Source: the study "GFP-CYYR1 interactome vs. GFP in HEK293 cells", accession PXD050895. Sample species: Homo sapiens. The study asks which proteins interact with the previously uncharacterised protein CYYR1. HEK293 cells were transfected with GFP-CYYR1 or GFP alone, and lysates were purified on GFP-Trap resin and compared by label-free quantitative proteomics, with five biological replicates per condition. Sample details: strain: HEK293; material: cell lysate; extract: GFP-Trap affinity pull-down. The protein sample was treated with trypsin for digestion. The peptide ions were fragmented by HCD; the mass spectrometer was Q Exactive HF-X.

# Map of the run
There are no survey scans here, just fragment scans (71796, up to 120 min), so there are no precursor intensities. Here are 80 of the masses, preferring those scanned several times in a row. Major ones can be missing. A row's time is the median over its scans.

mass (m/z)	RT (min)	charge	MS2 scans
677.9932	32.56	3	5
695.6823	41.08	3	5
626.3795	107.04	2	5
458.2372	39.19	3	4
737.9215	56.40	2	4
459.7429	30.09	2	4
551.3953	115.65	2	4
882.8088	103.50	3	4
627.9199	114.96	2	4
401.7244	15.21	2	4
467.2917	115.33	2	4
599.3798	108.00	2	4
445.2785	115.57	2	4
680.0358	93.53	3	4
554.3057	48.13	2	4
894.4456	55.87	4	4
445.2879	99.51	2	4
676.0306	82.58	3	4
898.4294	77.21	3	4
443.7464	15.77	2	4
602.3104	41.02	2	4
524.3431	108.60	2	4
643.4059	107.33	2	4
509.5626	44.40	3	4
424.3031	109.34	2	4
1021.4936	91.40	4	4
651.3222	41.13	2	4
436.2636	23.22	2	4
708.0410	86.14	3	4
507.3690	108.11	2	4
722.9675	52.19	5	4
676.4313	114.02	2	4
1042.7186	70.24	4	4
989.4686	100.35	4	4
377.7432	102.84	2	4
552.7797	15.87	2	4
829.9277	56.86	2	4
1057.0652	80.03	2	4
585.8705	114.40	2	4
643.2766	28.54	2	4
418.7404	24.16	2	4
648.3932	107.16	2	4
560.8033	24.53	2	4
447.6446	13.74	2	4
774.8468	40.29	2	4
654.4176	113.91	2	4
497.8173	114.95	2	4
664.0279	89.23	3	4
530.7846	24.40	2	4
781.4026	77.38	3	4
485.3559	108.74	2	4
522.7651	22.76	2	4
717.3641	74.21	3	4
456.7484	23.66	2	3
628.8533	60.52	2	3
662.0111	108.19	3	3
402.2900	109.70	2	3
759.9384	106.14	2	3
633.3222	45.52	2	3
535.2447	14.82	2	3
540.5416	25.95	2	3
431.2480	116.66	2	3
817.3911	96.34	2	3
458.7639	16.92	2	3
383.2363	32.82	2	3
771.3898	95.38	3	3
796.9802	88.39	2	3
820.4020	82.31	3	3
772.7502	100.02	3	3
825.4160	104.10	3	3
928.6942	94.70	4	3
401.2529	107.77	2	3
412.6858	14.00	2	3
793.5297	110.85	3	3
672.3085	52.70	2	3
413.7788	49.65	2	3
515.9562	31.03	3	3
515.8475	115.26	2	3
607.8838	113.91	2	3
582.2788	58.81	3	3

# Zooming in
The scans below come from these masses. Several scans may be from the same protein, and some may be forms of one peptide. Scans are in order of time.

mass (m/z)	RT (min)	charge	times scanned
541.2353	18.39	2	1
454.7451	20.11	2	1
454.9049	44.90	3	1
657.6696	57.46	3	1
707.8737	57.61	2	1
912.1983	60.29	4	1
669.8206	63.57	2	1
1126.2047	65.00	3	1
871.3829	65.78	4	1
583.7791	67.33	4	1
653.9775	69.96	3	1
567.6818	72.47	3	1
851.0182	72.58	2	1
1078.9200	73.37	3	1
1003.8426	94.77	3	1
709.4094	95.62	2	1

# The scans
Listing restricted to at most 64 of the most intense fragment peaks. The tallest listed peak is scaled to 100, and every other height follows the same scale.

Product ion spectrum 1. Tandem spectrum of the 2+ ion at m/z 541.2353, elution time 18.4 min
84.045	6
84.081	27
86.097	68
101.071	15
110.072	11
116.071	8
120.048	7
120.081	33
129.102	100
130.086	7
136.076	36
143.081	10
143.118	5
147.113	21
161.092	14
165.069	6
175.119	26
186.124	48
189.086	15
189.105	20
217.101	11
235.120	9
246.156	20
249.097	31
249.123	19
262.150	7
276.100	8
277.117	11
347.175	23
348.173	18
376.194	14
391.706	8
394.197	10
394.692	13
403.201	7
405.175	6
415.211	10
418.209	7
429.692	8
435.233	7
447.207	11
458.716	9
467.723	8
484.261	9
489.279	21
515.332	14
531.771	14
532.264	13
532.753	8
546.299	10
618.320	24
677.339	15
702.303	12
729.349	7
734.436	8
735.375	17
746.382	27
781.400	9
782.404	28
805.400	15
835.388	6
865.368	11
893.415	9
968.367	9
Matched peaks:
Imm-E-18 84.045
Imm-K-17 84.081
Imm-L/I 86.097
Imm-H 110.072
y(1)-18 129.102
y(1)-17 130.086
Imm-Y 136.076
y(1) 147.113
a(2) 189.105
b(2) 217.101
y(6) 702.303
y(7) 865.368
y(8) 968.367
Leading candidate: LCYSSDHEK - 0.99
Protein: Glutathione S-transferase Mu 3 (GSTM3, P21266)

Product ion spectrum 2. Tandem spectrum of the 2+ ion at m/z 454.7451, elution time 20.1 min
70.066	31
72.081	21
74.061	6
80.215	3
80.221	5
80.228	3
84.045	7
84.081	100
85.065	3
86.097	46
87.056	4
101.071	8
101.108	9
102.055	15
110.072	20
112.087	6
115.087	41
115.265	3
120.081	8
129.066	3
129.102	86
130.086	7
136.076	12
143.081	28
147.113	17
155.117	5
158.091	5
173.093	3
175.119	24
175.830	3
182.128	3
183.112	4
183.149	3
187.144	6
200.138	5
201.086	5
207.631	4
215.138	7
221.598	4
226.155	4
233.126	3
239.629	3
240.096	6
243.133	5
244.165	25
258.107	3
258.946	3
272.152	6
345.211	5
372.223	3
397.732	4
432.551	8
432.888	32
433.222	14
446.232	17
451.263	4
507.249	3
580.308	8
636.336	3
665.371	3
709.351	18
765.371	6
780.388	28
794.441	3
Matched peaks:
Imm-E-18 84.045
Imm-K-17 84.081
Imm-L/I 86.097
a(1) 101.108
Imm-E 102.055
Imm-R-17 112.087
Imm-Y 136.076
y(1)-17 158.091
y(1) 175.119
b(2)-18 182.128
b(2)-17 183.112
b(2) 200.138
parent-17(2+) 446.232
y(3) 451.263
y(4) 580.308
y(5) 709.351
y(6) 780.388
Leading candidate: KAEEYLR - 0.99
Protein: Origin recognition complex subunit 6 (ORC6, Q9Y5N6)

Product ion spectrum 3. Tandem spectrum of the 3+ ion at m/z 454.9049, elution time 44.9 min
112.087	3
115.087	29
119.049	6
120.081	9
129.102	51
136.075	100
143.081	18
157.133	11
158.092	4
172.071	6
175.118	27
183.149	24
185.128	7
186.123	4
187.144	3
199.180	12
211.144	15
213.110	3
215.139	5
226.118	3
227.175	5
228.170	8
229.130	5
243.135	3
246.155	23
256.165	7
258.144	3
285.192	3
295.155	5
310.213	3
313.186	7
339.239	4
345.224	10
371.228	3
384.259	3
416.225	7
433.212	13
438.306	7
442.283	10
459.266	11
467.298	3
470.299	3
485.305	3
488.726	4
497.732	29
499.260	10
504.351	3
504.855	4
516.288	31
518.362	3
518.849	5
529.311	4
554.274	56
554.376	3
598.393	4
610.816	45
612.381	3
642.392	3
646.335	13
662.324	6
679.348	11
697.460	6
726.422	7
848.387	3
Matched peaks:
Imm-R-17 112.087
a(2) 115.087
Imm-F 120.081
b(2) 143.081
y(1)-17 158.092
y(1) 175.118
a(3) 228.170
b(3) 256.165
y(4)(2+) 295.155
y(6)(2+) 433.212
y(7)-18(2+) 488.726
y(7)(2+) 497.732
y(8)(2+) 554.274
y(9)(2+) 610.816
y(10)(2+) 646.335
y(6)-17 848.387
Leading candidate: AALLEFEERER - 0.99
Protein: RNA-binding protein 33 (RBM33, Q96EV2)
Apparently also in the isolation window: VKGVTIVKPIVYGNVAR, 4+, precursor 454.03. Ions: y(2) 246.155, b(3) 285.192, y(3) 345.224, b(4) 384.259, y(4) 459.266, b(5) 485.305, y(5) 516.288, b(6) 598.393, y(6) 679.348, b(7) 697.460

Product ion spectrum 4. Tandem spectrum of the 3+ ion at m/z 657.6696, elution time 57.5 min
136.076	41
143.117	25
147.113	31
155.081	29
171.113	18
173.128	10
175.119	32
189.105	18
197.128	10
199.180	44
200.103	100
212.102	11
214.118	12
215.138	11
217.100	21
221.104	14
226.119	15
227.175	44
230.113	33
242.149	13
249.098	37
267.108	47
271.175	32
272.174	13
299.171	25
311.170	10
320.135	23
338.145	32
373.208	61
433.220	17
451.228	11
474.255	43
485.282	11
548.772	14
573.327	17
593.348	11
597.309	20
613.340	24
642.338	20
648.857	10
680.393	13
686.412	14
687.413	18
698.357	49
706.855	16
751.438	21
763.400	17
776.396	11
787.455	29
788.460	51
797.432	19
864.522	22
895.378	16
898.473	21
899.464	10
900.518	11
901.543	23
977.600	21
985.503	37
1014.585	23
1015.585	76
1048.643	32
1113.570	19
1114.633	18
Matched peaks:
y(1) 175.119
a(2) 189.105
b(2) 217.100
y(10)-17(2+) 548.772
y(5) 597.309
y(12)(2+) 642.338
y(6) 698.357
y(13)(2+) 706.855
y(14)(2+) 763.400
y(7) 797.432
y(8) 898.473
y(9) 985.503
y(10) 1113.570
Leading candidate: LCTQLEGLQSTVTGHVER - 0.99
Protein: Enhancer of mRNA-decapping protein 4 (EDC4, Q6P2E9)
Apparently also in the isolation window: EHALLAYTLGVK, 2+, precursor 657.87. Ions: y(1) 147.113, b(2) 267.108, b(3) 338.145, b(4) 451.228, y(6) 680.393, y(7) 751.438, y(8) 864.522, b(8) 899.464, y(9) 977.600, y(10) 1048.643

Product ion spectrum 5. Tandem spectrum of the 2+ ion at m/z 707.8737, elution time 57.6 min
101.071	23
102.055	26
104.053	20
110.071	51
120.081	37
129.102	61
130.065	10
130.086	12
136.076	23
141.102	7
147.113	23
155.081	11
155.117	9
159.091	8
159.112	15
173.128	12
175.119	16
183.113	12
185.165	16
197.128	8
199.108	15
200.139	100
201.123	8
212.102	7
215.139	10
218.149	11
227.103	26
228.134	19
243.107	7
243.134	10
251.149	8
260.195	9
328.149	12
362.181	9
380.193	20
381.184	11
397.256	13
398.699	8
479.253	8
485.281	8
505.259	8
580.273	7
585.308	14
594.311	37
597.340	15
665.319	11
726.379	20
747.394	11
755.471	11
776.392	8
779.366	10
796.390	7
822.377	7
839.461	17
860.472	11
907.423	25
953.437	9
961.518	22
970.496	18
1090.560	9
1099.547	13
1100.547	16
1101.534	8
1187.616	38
Matched peaks:
Imm-E 102.055
y(1)-18 129.102
y(1)-17 130.086
y(1) 147.113
a(2) 200.139
y(2)-17 201.123
y(2) 218.149
b(2) 228.134
int PET 328.149
y(5) 505.259
y(11)-18(2+) 585.308
y(11)(2+) 594.311
y(7) 747.394
y(8) 860.472
y(9) 961.518
y(10) 1090.560
y(11) 1187.616
Leading candidate: NIPETLELSAEAK - 0.99
Protein: RNA-binding protein 33 (RBM33, Q96EV2)
Apparently also in the isolation window: ELHVGENQIEMLEAEHLK, 3+, precursor 707.02. Ions: b(2) 243.134, y(2) 260.195, b(3) 380.193, y(3) 397.256, y(6) 726.379, b(7) 779.366, y(7) 839.461, b(8) 907.423, y(8) 970.496, y(9) 1099.547

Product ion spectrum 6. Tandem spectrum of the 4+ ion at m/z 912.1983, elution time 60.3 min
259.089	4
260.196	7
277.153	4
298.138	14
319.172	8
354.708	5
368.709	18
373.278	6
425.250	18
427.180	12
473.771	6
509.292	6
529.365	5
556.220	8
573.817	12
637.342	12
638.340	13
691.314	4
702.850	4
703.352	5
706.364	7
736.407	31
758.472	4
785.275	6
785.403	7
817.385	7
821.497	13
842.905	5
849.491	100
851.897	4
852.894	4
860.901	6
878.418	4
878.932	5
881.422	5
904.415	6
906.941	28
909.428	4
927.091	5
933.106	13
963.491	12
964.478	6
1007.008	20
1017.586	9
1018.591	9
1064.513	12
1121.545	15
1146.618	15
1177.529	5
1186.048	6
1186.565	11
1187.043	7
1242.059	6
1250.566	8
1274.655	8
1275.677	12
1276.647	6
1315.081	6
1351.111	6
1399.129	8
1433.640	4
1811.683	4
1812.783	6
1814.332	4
Matched peaks:
int EE 259.089
y(2) 260.196
int PAE 298.138
b(5)(2+) 319.172
b(6)(2+) 368.709
y(3) 373.278
b(7)(2+) 425.250
int PAEE 427.180
b(8)(2+) 473.771
b(9)(2+) 509.292
y(5) 529.365
int PAEEE 556.220
b(10)(2+) 573.817
b(5) 637.342
b(11)(2+) 638.340
b(12)(2+) 702.850
b(12)(2+)+i 703.352
y(15)(2+) 706.364
b(6) 736.407
y(8) 758.472
y(17)(2+) 785.403
b(14)(2+) 817.385
a(7) 821.497
y(18)(2+) 842.905
b(7) 849.491
b(15)-18(2+) 851.897
b(15)(2+) 860.901
y(19)(2+) 878.418
y(20)(2+) 906.941
y(29)(3+) 933.106
y(21)(2+) 963.491
y(22)(2+) 1007.008
b(9) 1017.586
b(9)+i 1018.591
y(23)(2+) 1064.513
y(24)(2+) 1121.545
b(10) 1146.618
y(25)-17(2+) 1177.529
y(25)(2+) 1186.048
b(22)(2+) 1186.565
b(24)-17(2+) 1242.059
b(24)(2+) 1250.566
y(14) 1274.655
b(11) 1275.677
y(27)(2+) 1315.081
y(29)(2+) 1399.129
Leading candidate: LRHTEVLPAEEENDSLGADGTHGAGAMESAAGVLIK - 0.99
Protein: Enhancer of mRNA-decapping protein 4 (EDC4, Q6P2E9)

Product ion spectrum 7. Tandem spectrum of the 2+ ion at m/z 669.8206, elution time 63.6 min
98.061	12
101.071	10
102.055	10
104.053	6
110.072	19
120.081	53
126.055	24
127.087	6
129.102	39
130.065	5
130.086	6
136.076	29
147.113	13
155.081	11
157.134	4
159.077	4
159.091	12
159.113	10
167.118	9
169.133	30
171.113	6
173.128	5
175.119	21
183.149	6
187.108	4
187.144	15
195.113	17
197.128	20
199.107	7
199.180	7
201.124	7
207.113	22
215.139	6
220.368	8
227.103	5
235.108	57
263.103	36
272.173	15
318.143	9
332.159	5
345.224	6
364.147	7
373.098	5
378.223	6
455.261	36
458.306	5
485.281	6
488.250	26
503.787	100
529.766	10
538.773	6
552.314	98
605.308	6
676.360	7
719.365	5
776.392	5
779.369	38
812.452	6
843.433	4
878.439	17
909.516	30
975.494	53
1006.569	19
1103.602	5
Matched peaks:
Imm-E 102.055
Imm-F 120.081
y(1) 175.119
a(2) 235.108
b(2) 263.103
y(3) 345.224
b(3) 364.147
y(9)(2+) 488.250
y(10)-18(2+) 529.766
y(10)(2+) 538.773
y(6) 676.360
y(7) 779.369
y(8) 878.439
y(9) 975.494
Leading candidate: DFTPVCTTELGR - 0.99
Protein: Peroxiredoxin-6 (PRDX6, P30041)
Apparently also in the isolation window: SFPPPGPAEGLLR, 2+, precursor 669.36. Ions: b(3) 332.159, y(4) 458.306, y(9) 909.516, y(10) 1006.569

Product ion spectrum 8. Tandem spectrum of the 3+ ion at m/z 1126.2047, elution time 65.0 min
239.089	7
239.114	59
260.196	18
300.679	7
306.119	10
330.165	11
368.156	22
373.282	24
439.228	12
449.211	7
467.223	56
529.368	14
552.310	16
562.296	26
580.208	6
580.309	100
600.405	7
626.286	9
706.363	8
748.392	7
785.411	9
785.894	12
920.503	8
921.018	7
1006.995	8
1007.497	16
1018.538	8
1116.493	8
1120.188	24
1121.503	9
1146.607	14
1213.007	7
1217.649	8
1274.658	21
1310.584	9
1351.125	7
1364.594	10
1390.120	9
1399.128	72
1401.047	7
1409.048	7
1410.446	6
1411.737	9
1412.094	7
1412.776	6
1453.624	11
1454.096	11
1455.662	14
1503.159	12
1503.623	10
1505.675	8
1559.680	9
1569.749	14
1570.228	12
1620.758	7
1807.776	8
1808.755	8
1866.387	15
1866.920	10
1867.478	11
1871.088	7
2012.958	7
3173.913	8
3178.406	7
Compared with scan 6, the neutral mass is about 269.17 Da lighter. Shared peaks include scan 6's y(2), y(3), y(5), y(14), y(15)(2+), y(17)(2+), y(22)(2+) and y(29)(2+). Shifted by that mass, divided by the ion's charge: scan 6's b(6) to 467.223 (b(4) here), b(7) to 580.309 (b(5) here), b(10)(2+) to 439.228 (b(8)(2+) here).
Matched peaks:
b(2) 239.114
y(2) 260.196
int TEV 330.165
b(3) 368.156
y(3) 373.282
b(8)(2+) 439.228
b(4)-18 449.211
b(4) 467.223
y(5) 529.368
a(5) 552.310
b(5)-18 562.296
b(5) 580.309
y(6) 600.405
y(15)(2+) 706.363
b(7) 748.392
y(17)(2+) 785.411
y(22)(2+) 1006.995
y(22)(2+)+i 1007.497
parent-18(3+) 1120.188
y(12) 1146.607
y(13) 1217.649
y(14) 1274.658
b(12) 1364.594
y(29)-18(2+) 1390.120
y(29)(2+) 1399.128
y(15) 1411.737
y(32)(2+) 1569.749
b(17) 1807.776
Leading candidate: HTEVLPAEEENDSLGADGTHGAGAMESAAGVLIK - 0.90
Protein: Enhancer of mRNA-decapping protein 4 (EDC4, Q6P2E9)

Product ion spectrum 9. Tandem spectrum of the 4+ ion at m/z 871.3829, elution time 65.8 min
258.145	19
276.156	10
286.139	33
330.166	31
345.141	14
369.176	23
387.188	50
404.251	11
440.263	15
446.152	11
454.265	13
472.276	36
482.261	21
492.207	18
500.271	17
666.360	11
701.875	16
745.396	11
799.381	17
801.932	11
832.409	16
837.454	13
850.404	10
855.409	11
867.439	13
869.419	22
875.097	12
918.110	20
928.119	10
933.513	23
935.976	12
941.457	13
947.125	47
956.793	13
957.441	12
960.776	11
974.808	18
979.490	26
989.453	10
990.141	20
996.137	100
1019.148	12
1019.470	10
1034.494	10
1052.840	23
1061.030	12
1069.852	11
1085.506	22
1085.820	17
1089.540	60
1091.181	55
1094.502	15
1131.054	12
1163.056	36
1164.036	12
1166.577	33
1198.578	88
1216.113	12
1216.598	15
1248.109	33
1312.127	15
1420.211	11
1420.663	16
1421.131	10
Matched peaks:
y(8)-18(2+) 404.251
y(4) 440.263
b(4) 446.152
y(14)(2+) 666.360
y(15)(2+) 701.875
y(17)(2+) 801.932
y(18)(2+) 837.454
y(29)(3+) 989.453
Leading candidate: DSQDAS(+79.97)AEQSDHDDEVASLASASGGFGTKVPAPR - 0.35; alternatively DSQDASAEQS(+79.97)DHDDEVASLASASGGFGTKVPAPR - 0.15; alternatively anything else - 0.50
Same sequence; the site is what is uncertain.
Protein: Enhancer of mRNA-decapping protein 4 (EDC4, Q6P2E9), if the peptide is right

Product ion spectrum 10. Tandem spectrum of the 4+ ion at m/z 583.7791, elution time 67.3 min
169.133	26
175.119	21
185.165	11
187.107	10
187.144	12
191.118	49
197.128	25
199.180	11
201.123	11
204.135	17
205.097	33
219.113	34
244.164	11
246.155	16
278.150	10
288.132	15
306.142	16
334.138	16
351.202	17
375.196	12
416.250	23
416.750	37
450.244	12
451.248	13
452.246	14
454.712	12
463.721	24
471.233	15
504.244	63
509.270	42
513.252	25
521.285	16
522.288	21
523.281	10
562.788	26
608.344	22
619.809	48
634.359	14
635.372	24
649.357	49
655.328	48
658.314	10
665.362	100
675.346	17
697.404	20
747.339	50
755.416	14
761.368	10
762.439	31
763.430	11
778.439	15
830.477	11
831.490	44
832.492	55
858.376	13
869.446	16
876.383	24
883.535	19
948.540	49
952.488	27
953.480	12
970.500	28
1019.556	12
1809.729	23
Matched peaks:
y(1) 175.119
y(2) 246.155
int FEG 334.138
y(3) 375.196
b(8)-18(2+) 454.712
b(8)(2+) 463.721
y(4) 504.244
b(9)(2+) 513.252
b(10)(2+) 562.788
b(11)(2+) 619.809
b(12)(2+) 655.328
y(6) 747.339
y(7)-18 858.376
y(7) 876.383
Leading candidate: DTRSDHLTVVNAFEGWEEAR - 0.99
Protein: ATP-dependent DNA/RNA helicase DHX36 (DHX36, Q9H2U1)
Apparently also in the isolation window: IGHYILGDTLGVGTFGK, 3+, precursor 583.32. Ions: y(2) 204.135, y(3) 351.202, b(4) 471.233, y(5) 509.270, y(6) 608.344, y(7) 665.362, b(6) 697.404, b(8) 869.446, b(9) 970.500

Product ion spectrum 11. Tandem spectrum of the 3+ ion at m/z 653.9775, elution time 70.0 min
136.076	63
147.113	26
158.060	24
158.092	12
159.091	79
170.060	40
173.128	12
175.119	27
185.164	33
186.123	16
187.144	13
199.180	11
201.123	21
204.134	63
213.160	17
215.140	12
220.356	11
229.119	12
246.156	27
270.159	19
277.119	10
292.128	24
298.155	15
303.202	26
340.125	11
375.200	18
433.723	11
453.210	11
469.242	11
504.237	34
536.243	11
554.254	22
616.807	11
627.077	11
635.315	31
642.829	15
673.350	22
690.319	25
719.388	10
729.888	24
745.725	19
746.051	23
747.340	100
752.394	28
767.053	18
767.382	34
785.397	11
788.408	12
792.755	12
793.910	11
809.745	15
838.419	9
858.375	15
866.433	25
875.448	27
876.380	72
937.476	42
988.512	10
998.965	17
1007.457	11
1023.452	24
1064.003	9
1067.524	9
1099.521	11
Compared with scan 10, the neutral mass is about 372.18 Da lighter. The peaks in common include that scan's y(1), y(2), y(3), y(4), y(6) and y(7). Shifted by that mass, divided by the ion's charge: that scan's b(11)(2+) to 433.723 (b(8)(2+) here), b(12)(2+) to 469.242 (b(9)(2+) here).
Matched peaks:
y(1)-17 158.092
Imm-W 159.091
int TV-28 173.128
y(1) 175.119
int LT-28 187.144
int TV 201.123
int LT 215.140
y(2) 246.156
int FE 277.119
b(3) 340.125
y(3) 375.200
b(8)(2+) 433.723
b(4) 453.210
b(9)(2+) 469.242
y(4) 504.237
b(5)-18 536.243
b(5) 554.254
b(6)-18 635.315
y(5) 690.319
y(6) 747.340
b(7) 752.394
y(7)-18 858.375
b(8) 866.433
y(7) 876.380
b(9) 937.476
y(8) 1023.452
b(10)-17 1067.524
Leading candidate: SDHLTVVNAFEGWEEAR - 0.99
Protein: ATP-dependent DNA/RNA helicase DHX36 (DHX36, Q9H2U1)

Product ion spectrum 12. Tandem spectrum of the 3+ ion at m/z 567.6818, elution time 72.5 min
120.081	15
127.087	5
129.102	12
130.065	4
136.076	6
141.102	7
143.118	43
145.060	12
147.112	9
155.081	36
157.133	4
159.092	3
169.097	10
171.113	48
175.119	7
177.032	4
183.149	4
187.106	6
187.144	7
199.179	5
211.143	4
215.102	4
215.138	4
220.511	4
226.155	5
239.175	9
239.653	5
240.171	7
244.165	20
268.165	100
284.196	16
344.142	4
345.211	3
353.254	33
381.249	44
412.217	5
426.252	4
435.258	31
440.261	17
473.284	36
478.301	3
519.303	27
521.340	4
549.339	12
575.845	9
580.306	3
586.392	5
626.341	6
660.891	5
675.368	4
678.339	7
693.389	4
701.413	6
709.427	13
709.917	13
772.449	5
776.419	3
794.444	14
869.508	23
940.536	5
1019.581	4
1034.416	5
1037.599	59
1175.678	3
Matched peaks:
int PG-28 127.087
y(1)-18 129.102
int PA-28 141.102
a(2) 143.118
y(1) 147.112
int PG 155.081
int PA 169.097
b(2) 171.113
int LP-28 183.149
int LT-28 187.144
int LP 211.143
int LT 215.138
y(2)-18 226.155
y(2) 244.165
int LPG 268.165
b(3) 284.196
y(3) 345.211
a(4) 353.254
b(4) 381.249
int PADK 412.217
y(8)-18(2+) 426.252
y(8)(2+) 435.258
y(14)(3+) 473.284
int PGLLP 478.301
y(10)(2+) 519.303
int PGLLPA 549.339
y(11)(2+) 575.845
int PAPADK 580.306
y(5) 586.392
y(13)(2+) 660.891
y(6) 701.413
y(14)(2+) 709.427
y(7) 772.449
y(8) 869.508
y(10)-18 1019.581
y(10) 1037.599
Leading candidate: GLLPGLLPAPADKLTPK - 0.99
Protein: Enhancer of mRNA-decapping protein 4 (EDC4, Q6P2E9)

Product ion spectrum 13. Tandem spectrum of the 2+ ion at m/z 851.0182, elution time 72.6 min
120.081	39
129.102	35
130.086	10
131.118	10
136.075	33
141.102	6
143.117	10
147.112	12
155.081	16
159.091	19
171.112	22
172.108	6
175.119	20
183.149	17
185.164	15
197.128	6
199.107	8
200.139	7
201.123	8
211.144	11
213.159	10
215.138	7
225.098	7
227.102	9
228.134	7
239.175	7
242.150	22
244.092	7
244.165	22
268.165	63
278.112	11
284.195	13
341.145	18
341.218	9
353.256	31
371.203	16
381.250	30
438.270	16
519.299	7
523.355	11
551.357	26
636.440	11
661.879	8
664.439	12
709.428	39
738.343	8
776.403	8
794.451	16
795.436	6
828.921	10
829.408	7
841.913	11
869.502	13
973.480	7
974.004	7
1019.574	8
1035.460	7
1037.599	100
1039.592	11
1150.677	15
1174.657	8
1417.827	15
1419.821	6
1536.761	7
Same neutral mass as scan 12, in a different charge state and at about the same time. The peaks in common include scan 12's b(3), b(4), y(1), y(2), y(8), y(10), y(10)(2+) and y(14)(2+).
Matched peaks:
y(1)-18 129.102
y(1)-17 130.086
a(2) 143.117
y(1) 147.112
b(2) 171.112
y(2) 244.165
int LPG 268.165
b(3) 284.195
a(4) 353.256
b(4) 381.250
b(5) 438.270
y(10)(2+) 519.299
a(6) 523.355
b(6) 551.357
a(7) 636.440
b(7) 664.439
y(14)(2+) 709.428
y(8) 869.502
y(10)-18 1019.574
y(10) 1037.599
y(11) 1150.677
y(14) 1417.827
Leading candidate: GLLPGLLPAPADKLTPK - 0.99
Protein: Enhancer of mRNA-decapping protein 4 (EDC4, Q6P2E9)

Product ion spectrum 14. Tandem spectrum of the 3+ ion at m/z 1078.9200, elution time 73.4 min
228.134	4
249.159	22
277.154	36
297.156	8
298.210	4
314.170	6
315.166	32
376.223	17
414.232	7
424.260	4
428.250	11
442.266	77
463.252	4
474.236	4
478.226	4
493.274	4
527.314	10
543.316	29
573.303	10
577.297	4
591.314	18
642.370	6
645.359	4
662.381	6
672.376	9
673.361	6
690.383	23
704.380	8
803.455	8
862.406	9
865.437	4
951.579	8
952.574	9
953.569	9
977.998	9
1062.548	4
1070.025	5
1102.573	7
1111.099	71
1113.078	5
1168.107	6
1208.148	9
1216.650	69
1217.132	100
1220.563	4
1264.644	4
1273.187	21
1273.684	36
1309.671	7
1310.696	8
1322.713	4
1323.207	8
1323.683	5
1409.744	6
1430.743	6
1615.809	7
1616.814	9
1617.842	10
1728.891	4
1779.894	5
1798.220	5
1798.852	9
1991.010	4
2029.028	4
Matched peaks:
int QV 228.134
a(2) 249.159
b(2) 277.154
int PQA 297.156
int VSQ 315.166
b(3) 376.223
int VSQV 414.232
y(4)-18 424.260
int IVSQ 428.250
y(4) 442.266
b(4) 463.252
int PPQAV 493.274
y(5) 543.316
b(5)-18 573.303
b(5) 591.314
y(6) 642.370
b(6)-18 672.376
b(6)-17 673.361
b(6) 690.383
b(7) 803.455
y(9) 951.579
y(9)+i 952.574
y(20)-17(2+) 1102.573
y(20)(2+) 1111.099
y(21)(2+) 1168.107
y(22)-17(2+) 1208.148
y(22)(2+) 1216.650
y(23)(2+) 1273.187
y(23)(2+)+i 1273.684
y(24)(2+) 1322.713
y(24)(2+)+i 1323.207
y(15) 1728.891
Leading candidate: YIVSQVLPNPPQAVNNYKEEPVIVTPPTK - 0.90
Protein: Spindle and kinetochore-associated protein 3 (SKA3, Q8IX90)

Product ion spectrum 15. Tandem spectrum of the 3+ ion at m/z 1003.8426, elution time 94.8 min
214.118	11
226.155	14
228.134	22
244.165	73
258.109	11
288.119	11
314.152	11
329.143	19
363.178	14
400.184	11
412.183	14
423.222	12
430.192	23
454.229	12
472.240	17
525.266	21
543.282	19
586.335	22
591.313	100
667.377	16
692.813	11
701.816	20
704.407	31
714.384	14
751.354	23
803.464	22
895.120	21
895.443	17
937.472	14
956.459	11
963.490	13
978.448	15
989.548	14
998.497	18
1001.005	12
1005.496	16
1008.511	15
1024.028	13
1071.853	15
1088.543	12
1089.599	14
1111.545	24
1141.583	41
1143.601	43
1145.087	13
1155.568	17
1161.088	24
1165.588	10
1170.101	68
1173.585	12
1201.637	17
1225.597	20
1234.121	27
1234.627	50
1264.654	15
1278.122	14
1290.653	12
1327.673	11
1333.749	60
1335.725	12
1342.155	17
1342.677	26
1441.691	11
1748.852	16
Matched peaks:
b(3) 214.118
int AAD 258.109
int ADT 288.119
b(4) 329.143
b(5)-18 412.183
y(3) 423.222
b(5) 430.192
b(6)-18 525.266
b(6) 543.282
y(5) 591.313
y(6) 704.407
y(7) 803.464
b(10) 956.459
y(9) 989.548
y(20)(2+) 1141.583
y(21)-18(2+) 1161.088
y(21)(2+) 1170.101
y(22)-17(2+) 1225.597
y(22)(2+) 1234.121
y(22)(2+)+i 1234.627
y(23)(2+) 1290.653
y(12) 1335.725
Leading candidate: AAADTLQGPMQAAYREAFQSVVLPAFEK - 0.99
Protein: Enhancer of mRNA-decapping protein 4 (EDC4, Q6P2E9)

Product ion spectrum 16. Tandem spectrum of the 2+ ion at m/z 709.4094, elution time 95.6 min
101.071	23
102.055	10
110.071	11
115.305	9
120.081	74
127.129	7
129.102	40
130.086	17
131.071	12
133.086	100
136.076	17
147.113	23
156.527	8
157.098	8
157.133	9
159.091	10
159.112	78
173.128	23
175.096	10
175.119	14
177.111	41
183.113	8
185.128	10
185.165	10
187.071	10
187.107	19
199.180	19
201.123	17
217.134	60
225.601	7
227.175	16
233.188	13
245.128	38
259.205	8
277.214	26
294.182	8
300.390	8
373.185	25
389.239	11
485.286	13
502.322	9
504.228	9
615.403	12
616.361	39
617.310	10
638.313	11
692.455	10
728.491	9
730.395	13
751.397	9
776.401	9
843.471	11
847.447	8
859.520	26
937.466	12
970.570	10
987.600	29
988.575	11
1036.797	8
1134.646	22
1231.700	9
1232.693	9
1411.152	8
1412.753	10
Matched peaks:
Imm-Q 101.071
Imm-E 102.055
Imm-F 120.081
y(1)-18 129.102
y(1)-17 130.086
y(1) 147.113
a(2) 159.112
b(2) 187.107
int PFQ 373.185
y(3) 389.239
y(8)-18(2+) 485.286
y(4) 502.322
int PFQM 504.228
y(5) 615.403
y(10)(2+) 616.361
int PFQML 617.310
y(6) 728.491
int PFQMLL 730.395
y(7) 859.520
y(8)-17 970.570
y(8) 987.600
y(9) 1134.646
y(10) 1231.700
y(10)+i 1232.693
Leading candidate: SVPFQMLLLLEK - 0.99
Protein: Ubl carboxyl-terminal hydrolase 18 (USP18, Q9UMW8)

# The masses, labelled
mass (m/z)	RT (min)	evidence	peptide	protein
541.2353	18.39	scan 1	LCYSSDHEK	GSTM3
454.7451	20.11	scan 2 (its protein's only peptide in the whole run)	KAEEYLR	ORC6 (rests on one peptide)
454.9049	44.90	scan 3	AALLEFEERER	RBM33
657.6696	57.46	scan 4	LCTQLEGLQSTVTGHVER	EDC4
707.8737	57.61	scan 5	NIPETLELSAEAK	RBM33
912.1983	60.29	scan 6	LRHTEVLPAEEENDSLGADGTHGAGAMESAAGVLIK	EDC4
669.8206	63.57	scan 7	DFTPVCTTELGR	PRDX6
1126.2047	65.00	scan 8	HTEVLPAEEENDSLGADGTHGAGAMESAAGVLIK	EDC4
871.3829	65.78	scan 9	DSQDAS(+79.97)AEQSDHDDEVASLASASGGFGTKVPAPR (only a guess)	EDC4, if the peptide is right
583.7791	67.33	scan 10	DTRSDHLTVVNAFEGWEEAR	DHX36
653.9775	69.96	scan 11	SDHLTVVNAFEGWEEAR	DHX36
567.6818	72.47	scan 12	GLLPGLLPAPADKLTPK	EDC4
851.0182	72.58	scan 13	GLLPGLLPAPADKLTPK	EDC4
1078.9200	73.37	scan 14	YIVSQVLPNPPQAVNNYKEEPVIVTPPTK	SKA3
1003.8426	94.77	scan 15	AAADTLQGPMQAAYREAFQSVVLPAFEK	EDC4
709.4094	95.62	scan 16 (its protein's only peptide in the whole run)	SVPFQMLLLLEK	USP18 (rests on one peptide)

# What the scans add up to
- Scans 3 and 5: 2 peptides of RNA-binding protein 33 (RBM33, Q96EV2). These scans cover residues 241-264 of its 1170 residues.
- Scans 4, 6, 8, 12, 13 and 15: 5 peptides of Enhancer of mRNA-decapping protein 4 (EDC4, Q6P2E9). These scans cover residues 472-507, 679-695, 975-992 and 1101-1128 of its 1401 residues. Scan 9 may belong here too.
- Scans 10 and 11: 2 peptides of ATP-dependent DNA/RNA helicase DHX36 (DHX36, Q9H2U1). These scans cover residues 751-770 of its 1008 residues.